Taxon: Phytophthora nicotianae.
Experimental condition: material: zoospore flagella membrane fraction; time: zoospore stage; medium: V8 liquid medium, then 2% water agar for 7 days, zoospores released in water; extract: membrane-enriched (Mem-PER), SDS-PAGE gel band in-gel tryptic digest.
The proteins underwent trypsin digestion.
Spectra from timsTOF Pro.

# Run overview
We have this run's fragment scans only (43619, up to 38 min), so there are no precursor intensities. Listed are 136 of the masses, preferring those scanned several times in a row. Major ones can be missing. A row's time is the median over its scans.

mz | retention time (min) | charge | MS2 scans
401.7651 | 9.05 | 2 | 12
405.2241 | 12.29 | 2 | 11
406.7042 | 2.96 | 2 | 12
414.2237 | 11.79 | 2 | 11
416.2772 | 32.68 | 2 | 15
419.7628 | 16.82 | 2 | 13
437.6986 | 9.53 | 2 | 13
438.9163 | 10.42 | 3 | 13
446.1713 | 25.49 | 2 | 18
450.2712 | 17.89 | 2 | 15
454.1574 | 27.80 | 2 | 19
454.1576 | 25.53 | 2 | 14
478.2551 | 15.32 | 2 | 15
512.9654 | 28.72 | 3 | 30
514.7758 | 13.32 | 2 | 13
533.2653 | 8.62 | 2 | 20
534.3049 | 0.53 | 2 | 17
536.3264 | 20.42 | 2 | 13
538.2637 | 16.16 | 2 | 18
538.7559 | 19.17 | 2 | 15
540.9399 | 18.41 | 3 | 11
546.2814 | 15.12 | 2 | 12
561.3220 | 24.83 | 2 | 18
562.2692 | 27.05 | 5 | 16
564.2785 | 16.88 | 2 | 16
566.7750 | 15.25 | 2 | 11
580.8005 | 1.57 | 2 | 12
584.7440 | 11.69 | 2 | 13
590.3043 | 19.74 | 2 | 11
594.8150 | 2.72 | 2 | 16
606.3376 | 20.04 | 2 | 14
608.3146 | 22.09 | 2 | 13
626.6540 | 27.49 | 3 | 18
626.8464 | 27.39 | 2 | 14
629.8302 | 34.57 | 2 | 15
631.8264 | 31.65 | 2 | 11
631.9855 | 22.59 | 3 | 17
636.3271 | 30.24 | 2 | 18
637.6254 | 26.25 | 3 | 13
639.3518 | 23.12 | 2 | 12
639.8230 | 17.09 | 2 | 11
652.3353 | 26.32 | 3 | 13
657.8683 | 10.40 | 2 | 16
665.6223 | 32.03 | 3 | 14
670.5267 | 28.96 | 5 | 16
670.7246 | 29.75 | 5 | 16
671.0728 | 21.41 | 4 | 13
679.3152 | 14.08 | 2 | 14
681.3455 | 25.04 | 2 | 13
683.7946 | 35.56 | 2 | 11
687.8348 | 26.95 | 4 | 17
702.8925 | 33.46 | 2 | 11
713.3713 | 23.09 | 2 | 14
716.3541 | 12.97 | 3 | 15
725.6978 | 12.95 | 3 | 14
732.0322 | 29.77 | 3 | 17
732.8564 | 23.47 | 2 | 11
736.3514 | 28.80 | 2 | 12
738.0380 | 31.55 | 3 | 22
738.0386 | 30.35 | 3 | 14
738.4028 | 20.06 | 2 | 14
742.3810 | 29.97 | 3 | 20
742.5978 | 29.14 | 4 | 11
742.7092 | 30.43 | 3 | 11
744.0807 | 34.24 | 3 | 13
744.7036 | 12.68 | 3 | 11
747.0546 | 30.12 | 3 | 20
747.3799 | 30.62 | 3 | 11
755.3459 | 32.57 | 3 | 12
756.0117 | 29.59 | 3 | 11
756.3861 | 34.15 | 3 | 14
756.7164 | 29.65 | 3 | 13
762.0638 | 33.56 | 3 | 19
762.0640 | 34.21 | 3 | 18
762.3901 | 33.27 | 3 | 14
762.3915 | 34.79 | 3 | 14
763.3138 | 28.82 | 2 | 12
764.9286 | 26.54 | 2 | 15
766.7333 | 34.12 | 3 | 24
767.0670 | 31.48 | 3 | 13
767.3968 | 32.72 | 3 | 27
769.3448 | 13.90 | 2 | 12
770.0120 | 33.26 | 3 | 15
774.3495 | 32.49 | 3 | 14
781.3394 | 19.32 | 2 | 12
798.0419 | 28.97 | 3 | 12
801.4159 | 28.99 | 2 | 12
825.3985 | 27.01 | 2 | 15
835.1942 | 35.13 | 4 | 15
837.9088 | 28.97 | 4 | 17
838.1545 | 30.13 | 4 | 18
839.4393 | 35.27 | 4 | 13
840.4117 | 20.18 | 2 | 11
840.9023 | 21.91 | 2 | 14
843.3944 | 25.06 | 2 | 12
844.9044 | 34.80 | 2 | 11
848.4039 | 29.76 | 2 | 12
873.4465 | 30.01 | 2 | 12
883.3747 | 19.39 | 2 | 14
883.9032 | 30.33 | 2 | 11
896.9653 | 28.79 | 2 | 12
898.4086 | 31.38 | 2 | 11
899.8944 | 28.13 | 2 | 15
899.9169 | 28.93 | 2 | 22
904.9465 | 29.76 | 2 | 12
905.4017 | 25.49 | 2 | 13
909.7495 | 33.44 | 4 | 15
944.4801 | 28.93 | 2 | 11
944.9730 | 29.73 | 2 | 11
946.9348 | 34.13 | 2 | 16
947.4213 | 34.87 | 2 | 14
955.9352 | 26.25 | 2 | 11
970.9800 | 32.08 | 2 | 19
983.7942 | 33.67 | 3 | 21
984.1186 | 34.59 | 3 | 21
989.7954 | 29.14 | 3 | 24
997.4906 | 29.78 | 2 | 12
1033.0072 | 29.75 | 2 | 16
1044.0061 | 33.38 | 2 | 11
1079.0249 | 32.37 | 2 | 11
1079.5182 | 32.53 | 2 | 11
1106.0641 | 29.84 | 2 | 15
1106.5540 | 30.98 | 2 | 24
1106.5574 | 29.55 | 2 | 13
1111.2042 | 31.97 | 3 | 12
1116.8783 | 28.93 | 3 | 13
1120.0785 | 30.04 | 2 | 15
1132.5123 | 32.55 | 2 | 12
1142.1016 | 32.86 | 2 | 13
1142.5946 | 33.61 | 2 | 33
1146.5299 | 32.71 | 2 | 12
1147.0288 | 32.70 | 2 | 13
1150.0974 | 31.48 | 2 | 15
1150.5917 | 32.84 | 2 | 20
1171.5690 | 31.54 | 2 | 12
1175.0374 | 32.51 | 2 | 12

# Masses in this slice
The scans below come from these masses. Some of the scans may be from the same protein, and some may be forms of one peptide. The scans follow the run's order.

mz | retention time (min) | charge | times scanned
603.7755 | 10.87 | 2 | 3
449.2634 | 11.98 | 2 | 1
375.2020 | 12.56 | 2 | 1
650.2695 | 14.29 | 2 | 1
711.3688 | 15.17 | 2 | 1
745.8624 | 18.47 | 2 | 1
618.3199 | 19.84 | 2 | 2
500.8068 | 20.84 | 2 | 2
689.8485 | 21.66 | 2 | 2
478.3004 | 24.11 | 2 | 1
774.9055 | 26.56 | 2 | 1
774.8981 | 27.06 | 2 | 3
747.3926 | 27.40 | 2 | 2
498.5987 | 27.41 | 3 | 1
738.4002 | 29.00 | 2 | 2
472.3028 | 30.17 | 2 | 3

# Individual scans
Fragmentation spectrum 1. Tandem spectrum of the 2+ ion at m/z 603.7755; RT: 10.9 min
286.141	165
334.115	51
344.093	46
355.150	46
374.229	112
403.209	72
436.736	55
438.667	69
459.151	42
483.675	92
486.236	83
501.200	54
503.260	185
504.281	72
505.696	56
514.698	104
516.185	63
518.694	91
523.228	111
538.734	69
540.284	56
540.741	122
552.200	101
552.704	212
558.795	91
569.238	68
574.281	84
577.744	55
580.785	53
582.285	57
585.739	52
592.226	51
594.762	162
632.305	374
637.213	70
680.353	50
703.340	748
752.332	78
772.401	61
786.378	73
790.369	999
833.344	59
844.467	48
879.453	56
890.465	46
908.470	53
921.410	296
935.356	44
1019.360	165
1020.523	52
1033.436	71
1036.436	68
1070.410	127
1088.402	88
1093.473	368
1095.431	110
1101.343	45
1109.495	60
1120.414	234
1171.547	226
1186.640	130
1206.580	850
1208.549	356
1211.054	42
Best candidate: LGDMSAEEAQR
Confidence: secure
Source protein: FYVE-type domain-containing protein (L917_14262, W2KPL2)
Peak labels:
y7	790.369
y6	703.340
y5	632.305
y10	1093.473
y8	921.410
y4	503.260
b3	286.141
precursor-H2O++	594.762
y4-NH3	486.236
y9	1036.436
b8	833.344

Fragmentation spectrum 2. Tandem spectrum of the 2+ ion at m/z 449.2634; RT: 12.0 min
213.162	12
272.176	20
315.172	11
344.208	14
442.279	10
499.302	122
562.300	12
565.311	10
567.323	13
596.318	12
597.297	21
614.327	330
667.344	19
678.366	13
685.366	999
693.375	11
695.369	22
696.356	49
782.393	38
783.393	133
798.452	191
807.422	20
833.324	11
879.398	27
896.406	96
Best candidate: VLAN(deam)GVAPR
Confidence: secure
Source protein: 3-dehydrosphinganine reductase (AM588_10001427, A0A0W8CK92)
Peak labels:
y7	685.366
y6	614.327
y8	798.452
y5	499.302
y6-NH3	597.297
y2	272.176
b2	213.162
y4	442.279

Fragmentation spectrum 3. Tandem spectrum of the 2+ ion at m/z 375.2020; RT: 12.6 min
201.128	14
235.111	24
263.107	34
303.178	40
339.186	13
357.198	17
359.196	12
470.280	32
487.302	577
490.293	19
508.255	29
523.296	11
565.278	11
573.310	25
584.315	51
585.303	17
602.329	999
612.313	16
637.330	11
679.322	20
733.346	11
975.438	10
Best candidate: FDVAAAR
Confidence: favoured
Source protein: EF-hand domain-containing protein (L914_13290, W2MZ15), if the peptide is right
Peak labels:
y6	602.329
y5	487.302
y6-H2O	584.315
b2	263.107
y5-NH3	470.280
a2	235.111
y6-NH3	585.303

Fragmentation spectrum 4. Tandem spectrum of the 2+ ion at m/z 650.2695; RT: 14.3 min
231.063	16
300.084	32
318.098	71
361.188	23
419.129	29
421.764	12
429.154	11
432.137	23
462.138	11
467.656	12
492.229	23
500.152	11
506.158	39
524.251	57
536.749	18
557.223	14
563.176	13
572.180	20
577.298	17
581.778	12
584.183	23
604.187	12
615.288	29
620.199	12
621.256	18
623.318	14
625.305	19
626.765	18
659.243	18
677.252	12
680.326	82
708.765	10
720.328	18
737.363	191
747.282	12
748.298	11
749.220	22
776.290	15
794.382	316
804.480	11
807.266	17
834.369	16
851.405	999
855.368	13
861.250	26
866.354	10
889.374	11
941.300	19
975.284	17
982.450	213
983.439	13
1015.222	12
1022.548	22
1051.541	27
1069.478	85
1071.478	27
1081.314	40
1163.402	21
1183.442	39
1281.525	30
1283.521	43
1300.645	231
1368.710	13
Best candidate: DDSMGGGGVYDAR
Confidence: secure
Source protein: Uncharacterized protein (AM588_10002598, W2HMV9)
Peak labels:
y9	851.405
y8	794.382
y10	982.450
y7	737.363
y11	1069.478
b3	318.098
y4	524.251
b5	506.158
b3-H2O	300.084
y3	361.188
y7-NH3	720.328
b2	231.063
y9-NH3	834.369
b9	776.290
y5	623.318
b6	563.176
b7	620.199
a9	748.298

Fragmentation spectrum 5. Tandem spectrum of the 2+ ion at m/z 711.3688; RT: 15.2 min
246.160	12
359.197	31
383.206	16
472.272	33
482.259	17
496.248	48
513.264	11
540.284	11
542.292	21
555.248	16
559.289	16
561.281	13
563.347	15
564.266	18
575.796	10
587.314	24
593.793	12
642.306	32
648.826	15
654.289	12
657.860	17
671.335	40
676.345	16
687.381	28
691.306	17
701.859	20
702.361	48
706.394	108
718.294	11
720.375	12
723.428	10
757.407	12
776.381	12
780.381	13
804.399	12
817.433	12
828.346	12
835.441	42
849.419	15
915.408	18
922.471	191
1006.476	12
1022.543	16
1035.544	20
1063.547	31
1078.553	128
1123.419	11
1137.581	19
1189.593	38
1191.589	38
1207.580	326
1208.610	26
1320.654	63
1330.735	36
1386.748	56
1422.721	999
Best candidate: TIEGVSEPLHPDK
Confidence: secure
Source protein: 3-dehydrosphinganine reductase (AM588_10001427, A0A0W8CK92)
Peak labels:
y11	1207.580
y8	922.471
y10	1078.553
y6	706.394
y12	1320.654
y4	496.248
precursor-H2O++	702.361
y7	835.441
y11-H2O	1189.593
b10	1063.547
y3	359.197
b6	587.314
b5-H2O	482.259
y7-H2O	817.433

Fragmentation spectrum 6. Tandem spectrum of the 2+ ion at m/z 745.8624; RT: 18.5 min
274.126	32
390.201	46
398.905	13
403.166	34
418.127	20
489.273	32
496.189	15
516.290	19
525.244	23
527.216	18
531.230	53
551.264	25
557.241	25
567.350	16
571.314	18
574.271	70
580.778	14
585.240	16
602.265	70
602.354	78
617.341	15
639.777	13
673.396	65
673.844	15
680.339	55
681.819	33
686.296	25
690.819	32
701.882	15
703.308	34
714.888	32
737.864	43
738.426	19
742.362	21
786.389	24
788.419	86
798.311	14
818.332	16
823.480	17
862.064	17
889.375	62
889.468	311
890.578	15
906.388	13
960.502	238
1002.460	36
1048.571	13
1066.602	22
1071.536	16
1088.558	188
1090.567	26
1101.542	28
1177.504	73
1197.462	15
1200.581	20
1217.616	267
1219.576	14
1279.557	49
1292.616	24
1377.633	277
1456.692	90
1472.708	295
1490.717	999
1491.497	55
Best candidate: LC(cam)EQATDALVNEK
Confidence: secure
Source protein: glutamate synthase (ferredoxin) (L914_12701, W2ILR6)
Peak labels:
precursor	1490.717
y8	889.468
y12	1377.633
y11	1217.616
y9	960.502
y10	1088.558
y7	788.419
y5	602.354
b5	602.265
a5	574.271
y6	673.396
b8	889.375
b4	531.230
y3	390.201
b9	1002.460
b3	403.166
b6	703.308
b2	274.126
y4	489.273
b10	1101.542
b6-NH3	686.296
y11-NH3	1200.581
b7	818.332
b5-NH3	585.240
y10-NH3	1071.536

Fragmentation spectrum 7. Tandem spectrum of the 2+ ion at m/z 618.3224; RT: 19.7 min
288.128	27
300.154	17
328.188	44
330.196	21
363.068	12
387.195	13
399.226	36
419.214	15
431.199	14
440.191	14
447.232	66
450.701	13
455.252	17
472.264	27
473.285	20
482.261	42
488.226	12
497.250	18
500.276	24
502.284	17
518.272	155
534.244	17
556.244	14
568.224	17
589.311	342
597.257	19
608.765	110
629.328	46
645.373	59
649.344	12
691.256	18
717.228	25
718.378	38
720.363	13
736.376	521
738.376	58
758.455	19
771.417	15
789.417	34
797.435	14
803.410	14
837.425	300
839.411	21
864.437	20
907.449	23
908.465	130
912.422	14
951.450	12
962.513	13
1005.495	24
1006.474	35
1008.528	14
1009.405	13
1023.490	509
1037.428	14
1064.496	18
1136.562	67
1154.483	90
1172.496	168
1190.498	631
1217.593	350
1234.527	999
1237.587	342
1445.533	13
Best candidate: VLDATFAAGSGAR
Confidence: secure
Source protein: glutamate synthase (ferredoxin) (L914_12701, W2ILR6)
Peak labels:
y8	736.376
y11	1023.490
y7	589.311
y9	837.425
y6	518.272
y10	908.465
y12	1136.562
y5	447.232
b6-H2O	629.328
b3	328.188
b5-H2O	482.261
b7	718.378
b4	399.226
y11-NH3	1006.474
b8	789.417
b5	500.276
LDA internal	300.154
y9++	419.214
b8-H2O	771.417

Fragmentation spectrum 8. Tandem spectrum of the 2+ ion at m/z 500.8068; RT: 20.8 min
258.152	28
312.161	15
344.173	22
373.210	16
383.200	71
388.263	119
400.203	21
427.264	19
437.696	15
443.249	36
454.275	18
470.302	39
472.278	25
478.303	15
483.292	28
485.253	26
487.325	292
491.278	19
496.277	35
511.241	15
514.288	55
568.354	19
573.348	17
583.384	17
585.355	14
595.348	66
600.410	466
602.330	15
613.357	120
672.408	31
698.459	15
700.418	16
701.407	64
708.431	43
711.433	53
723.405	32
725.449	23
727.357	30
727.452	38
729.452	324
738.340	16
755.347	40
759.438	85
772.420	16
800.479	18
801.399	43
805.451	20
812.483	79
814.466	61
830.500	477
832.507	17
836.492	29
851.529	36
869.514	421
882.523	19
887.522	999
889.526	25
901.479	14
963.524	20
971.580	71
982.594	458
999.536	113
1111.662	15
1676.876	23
Best candidate: LGTEIVLQK
Confidence: secure
Source protein: Uncharacterized protein (AM588_10002598, W2HMV9)
Peak labels:
y8	887.522
y7	830.500
y5	600.410
y8-H2O	869.514
y6	729.452
y4	487.325
b6	613.357
y7-H2O	812.483
b6-H2O	595.348
b5	514.288
b7-H2O	708.431
y4-NH3	470.302
TEIV internal	443.249
b5-H2O	496.277
b8-H2O	836.492
y5-NH3	583.384

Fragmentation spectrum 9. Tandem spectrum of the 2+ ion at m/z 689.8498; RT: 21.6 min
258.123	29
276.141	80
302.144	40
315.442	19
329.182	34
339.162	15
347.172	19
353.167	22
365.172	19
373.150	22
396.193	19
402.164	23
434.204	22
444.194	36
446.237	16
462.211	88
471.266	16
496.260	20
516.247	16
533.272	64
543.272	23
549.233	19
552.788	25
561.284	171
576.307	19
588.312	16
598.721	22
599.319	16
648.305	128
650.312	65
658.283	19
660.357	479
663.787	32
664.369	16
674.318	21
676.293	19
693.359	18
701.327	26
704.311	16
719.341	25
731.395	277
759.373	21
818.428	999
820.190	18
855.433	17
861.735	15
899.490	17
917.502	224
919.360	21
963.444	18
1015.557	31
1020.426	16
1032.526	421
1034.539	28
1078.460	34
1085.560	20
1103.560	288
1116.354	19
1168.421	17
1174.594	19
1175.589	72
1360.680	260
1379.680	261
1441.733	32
Best candidate: GFAADVSAPTVSEK
Confidence: secure
Source protein: Uncharacterized protein (AM588_10002598, W2HMV9)
Peak labels:
y8	818.428
y6	660.357
y10	1032.526
y11	1103.560
y7	731.395
y9	917.502
b7	648.305
b5-H2O	444.194
b3-H2O	258.123
b8-H2O	701.327
b8	719.341
y11-H2O++	543.272
y11-H2O	1085.560
y12	1174.594
b4	347.172
y9-H2O	899.490

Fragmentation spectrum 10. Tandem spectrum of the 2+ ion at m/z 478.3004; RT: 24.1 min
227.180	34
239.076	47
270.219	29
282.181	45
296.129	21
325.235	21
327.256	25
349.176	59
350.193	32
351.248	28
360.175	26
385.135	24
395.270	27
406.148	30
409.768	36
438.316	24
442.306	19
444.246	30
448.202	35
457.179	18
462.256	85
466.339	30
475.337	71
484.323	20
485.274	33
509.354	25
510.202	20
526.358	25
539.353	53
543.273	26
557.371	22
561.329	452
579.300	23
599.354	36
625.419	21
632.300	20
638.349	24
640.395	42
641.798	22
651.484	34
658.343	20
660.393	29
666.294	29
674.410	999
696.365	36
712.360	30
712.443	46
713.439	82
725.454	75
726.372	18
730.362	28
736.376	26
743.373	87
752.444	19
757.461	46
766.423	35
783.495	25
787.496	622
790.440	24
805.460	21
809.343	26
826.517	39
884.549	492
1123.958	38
Best candidate: APIIVLSDK
Confidence: secure
Source protein: glutamate synthase (ferredoxin) (L914_12701, W2ILR6)
Peak labels:
y6	674.410
y7	787.496
y8	884.549
y5	561.329
y4	462.256
y3	349.176
b3	282.181
y4-H2O	444.246
b4	395.270

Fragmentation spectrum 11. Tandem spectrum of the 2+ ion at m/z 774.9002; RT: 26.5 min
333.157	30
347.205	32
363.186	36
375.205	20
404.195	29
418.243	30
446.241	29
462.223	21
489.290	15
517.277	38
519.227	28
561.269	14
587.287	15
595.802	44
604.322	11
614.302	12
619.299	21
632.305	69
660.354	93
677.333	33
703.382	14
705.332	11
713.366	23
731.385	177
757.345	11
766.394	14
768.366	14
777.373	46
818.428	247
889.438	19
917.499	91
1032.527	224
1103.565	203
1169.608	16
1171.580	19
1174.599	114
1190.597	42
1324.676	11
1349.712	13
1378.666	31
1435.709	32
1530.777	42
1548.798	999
Compared with scan 9, this peptide measures about 170.10 Da heavier. Recurring here: scan 9's y6, y8, y9, y10, y11 and y12. Shifted by that mass: that scan's b4 to 517.277 (b6 here), b8 to 889.438 (b10 here).
Best candidate: IGGFAADVSAPTVSEK
Confidence: secure
Source protein: Uncharacterized protein (AM588_10002598, W2HMV9)
Peak labels:
precursor	1548.798
y8	818.428
y10	1032.527
y11	1103.565
b8	731.385
y12	1174.599
y6	660.354
y9	917.499
b7	632.305
b6	517.277
y3	363.186
y15	1435.709
y14	1378.666
GGFA internal	333.157
a5	418.243
b5	446.241
b8-H2O	713.366
b4	375.205
b10	889.438
precursor-NH3++	766.394
a8	703.382
b7-H2O	614.302

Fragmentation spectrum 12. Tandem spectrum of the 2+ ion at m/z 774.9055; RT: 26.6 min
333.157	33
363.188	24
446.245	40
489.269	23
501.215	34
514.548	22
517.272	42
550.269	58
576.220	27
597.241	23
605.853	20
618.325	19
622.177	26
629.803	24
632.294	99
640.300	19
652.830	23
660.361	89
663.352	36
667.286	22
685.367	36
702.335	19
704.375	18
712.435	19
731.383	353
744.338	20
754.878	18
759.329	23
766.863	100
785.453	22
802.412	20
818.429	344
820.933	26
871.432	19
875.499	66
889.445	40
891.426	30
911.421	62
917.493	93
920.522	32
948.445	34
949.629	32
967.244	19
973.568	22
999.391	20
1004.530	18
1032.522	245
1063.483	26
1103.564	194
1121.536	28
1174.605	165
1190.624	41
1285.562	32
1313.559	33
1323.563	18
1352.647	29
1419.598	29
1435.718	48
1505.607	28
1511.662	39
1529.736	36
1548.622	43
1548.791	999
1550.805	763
Same precursor as scan 11 and at about the same time. Recurring here: that scan's y3, y6, y8, y9, y10, y11, y12 and y15.
Best candidate: IGGFAADVSAPTVSEK
Confidence: secure
Source protein: Uncharacterized protein (AM588_10002598, W2HMV9)
Peak labels:
precursor	1548.791
b8	731.383
y8	818.429
y10	1032.522
y11	1103.564
y12	1174.605
b7	632.294
y9	917.493
y6	660.361
y15	1435.718
b6	517.272
b5	446.245
b10	889.445
GGFA internal	333.157
y3	363.188
y13-NH3++	652.830
b10-H2O	871.432

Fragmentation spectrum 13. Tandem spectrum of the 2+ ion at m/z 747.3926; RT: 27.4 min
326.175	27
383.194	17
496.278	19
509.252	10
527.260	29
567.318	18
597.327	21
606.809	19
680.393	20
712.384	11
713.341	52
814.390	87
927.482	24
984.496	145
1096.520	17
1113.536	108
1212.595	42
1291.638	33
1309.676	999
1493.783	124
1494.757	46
Best candidate: ALPVEGLTWGEGHK
Confidence: secure
Source protein: Translation elongation factor EF1B beta/delta subunit guanine nucleotide exchange domain-containing protein (AM588_10001790, W2NGR1)
Peak labels:
y12	1309.676
y9	984.496
precursor	1493.783
y10	1113.536
y7	814.390
y6	713.341
y11	1212.595
y12-H2O	1291.638
y5	527.260
PVE internal	326.175
y8	927.482
PVEGLT internal	597.327
b7	680.393
y11++	606.809
PVEGL internal	496.278
b6	567.318
PVEG internal	383.194
y10-NH3	1096.520
y5-H2O	509.252

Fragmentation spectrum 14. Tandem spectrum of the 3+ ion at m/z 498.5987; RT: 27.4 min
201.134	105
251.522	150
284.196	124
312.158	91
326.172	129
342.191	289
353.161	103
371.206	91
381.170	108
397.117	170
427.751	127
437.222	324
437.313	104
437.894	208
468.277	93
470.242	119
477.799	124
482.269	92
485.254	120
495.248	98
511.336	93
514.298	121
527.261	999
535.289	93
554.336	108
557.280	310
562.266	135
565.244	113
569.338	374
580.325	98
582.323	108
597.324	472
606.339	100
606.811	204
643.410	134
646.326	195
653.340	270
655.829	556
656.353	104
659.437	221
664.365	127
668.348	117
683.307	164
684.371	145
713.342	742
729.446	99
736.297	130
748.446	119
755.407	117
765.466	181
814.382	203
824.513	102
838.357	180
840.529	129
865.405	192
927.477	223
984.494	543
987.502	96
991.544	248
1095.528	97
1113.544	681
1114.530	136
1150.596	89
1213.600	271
Same neutral mass as scan 13, in a different charge state and at about the same time. Shared peaks include scan 13's y5, y6, y7, y8, y9, y10 and y11++.
Best candidate: ALPVEGLTWGEGHK
Confidence: secure
Source protein: Translation elongation factor EF1B beta/delta subunit guanine nucleotide exchange domain-containing protein (AM588_10001790, W2NGR1)
Peak labels:
y5	527.261
y6	713.342
y10	1113.544
y9	984.494
y10++	557.280
y8	927.477
y11++	606.811
y7	814.382
y12-H2O++	646.326
PVE internal	326.172
y4	470.242
y10-H2O	1095.528

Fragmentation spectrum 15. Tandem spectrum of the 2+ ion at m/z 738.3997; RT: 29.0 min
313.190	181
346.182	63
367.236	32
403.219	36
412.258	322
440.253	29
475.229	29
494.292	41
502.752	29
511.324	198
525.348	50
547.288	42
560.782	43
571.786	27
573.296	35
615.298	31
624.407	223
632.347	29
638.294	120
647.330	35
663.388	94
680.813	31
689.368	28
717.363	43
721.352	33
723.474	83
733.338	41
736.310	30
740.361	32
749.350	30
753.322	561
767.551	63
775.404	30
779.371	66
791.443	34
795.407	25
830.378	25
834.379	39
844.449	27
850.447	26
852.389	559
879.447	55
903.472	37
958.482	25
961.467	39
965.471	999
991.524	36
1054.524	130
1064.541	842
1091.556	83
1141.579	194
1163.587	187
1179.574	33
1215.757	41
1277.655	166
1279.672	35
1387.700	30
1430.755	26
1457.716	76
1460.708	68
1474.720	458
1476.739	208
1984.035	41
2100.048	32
Best candidate: VVNVVLVDYEGNR
Confidence: secure
Source protein: Uncharacterized protein (AM588_10002598, W2HMV9)
Peak labels:
y8	965.471
y9	1064.541
y6	753.322
y7	852.389
b4	412.258
b6	624.407
b5	511.324
y10	1163.587
b3	313.190
y11	1277.655
y5	638.294
b7	723.474
y3	346.182
b5-NH3	494.292
y7-H2O	834.379
y10-H2O++	573.296
y4	475.229
Likely also present: LGEHNIDVLEGNEQFINAAK (3+), giving y6 663.388, b7 779.371, y7 791.443, b9 991.524, y10 1091.556

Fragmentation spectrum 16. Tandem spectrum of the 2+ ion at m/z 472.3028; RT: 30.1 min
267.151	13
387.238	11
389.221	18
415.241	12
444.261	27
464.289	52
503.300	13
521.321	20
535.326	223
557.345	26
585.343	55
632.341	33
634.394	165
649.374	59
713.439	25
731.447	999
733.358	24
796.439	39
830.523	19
Best candidate: LVPVAFGIK
Confidence: secure
Source protein: Translation elongation factor EF1B beta/delta subunit guanine nucleotide exchange domain-containing protein (AM588_10001790, W2NGR1)
Peak labels:
y7	731.447
y5	535.326
y6	634.394
PVAFGI internal	585.343
y4	464.289
y8	830.523
AFGI internal	389.221

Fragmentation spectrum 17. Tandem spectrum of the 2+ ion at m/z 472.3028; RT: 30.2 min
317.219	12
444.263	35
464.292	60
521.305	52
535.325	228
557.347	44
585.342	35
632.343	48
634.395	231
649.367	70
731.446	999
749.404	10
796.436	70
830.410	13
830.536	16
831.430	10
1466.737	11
The same precursor as scan 16 and at about the same time. Recurring here: scan 16's y4, y5, y6 and y7.
Best candidate: LVPVAFGIK
Confidence: secure
Source protein: Translation elongation factor EF1B beta/delta subunit guanine nucleotide exchange domain-containing protein (AM588_10001790, W2NGR1)
Peak labels:
y7	731.446
y6	634.395
y5	535.325
y4	464.292
PVAFGI internal	585.342
y3	317.219

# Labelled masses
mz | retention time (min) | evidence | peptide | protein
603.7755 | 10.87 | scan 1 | LGDMSAEEAQR | FYVE-type domain-containing protein (W2KPL2)
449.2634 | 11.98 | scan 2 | VLAN(deam)GVAPR | 3-dehydrosphinganine reductase (A0A0W8CK92)
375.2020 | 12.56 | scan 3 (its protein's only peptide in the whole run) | FDVAAAR (uncertain) | EF-hand domain-containing protein (W2MZ15), if the peptide is right (rests on one peptide)
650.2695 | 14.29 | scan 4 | DDSMGGGGVYDAR | Uncharacterized protein (W2HMV9)
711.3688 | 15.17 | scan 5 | TIEGVSEPLHPDK | 3-dehydrosphinganine reductase (A0A0W8CK92)
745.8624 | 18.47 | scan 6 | LC(cam)EQATDALVNEK | glutamate synthase (ferredoxin) (W2ILR6)
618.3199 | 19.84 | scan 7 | VLDATFAAGSGAR | glutamate synthase (ferredoxin) (W2ILR6)
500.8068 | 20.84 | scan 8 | LGTEIVLQK | Uncharacterized protein (W2HMV9)
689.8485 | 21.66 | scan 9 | GFAADVSAPTVSEK | Uncharacterized protein (W2HMV9)
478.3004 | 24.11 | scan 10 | APIIVLSDK | glutamate synthase (ferredoxin) (W2ILR6)
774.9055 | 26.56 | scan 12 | IGGFAADVSAPTVSEK | Uncharacterized protein (W2HMV9)
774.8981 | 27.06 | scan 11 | IGGFAADVSAPTVSEK | Uncharacterized protein (W2HMV9)
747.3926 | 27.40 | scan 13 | ALPVEGLTWGEGHK | Translation elongation factor EF1B beta/delta subunit guanine nucleotide exchange domain-containing protein (W2NGR1)
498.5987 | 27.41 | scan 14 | ALPVEGLTWGEGHK | Translation elongation factor EF1B beta/delta subunit guanine nucleotide exchange domain-containing protein (W2NGR1)
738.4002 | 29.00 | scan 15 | VVNVVLVDYEGNR | Uncharacterized protein (W2HMV9)
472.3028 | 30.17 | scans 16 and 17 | LVPVAFGIK | Translation elongation factor EF1B beta/delta subunit guanine nucleotide exchange domain-containing protein (W2NGR1)

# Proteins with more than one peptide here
- Scans 2 and 5: 2 peptides of 3-dehydrosphinganine reductase (AM588_10001427, A0A0W8CK92). These scans cover residues 280-292 and 319-327 of its 369 residues.
- Scans 4, 8, 9, 11, 12 and 15: 5 peptides of Uncharacterized protein (AM588_10002598, W2HMV9). These scans cover residues 20-48, 73-85 and 142-150 of its 190 residues.
- Scans 6, 7 and 10: 3 peptides of glutamate synthase (ferredoxin) (L914_12701, W2ILR6). These scans cover residues 673-685 and 694-715 of its 1609 residues.
- Scans 13, 14, 16 and 17: 2 peptides of Translation elongation factor EF1B beta/delta subunit guanine nucleotide exchange domain-containing protein (AM588_10001790, W2NGR1). These scans cover residues 166-188 of its 228 residues.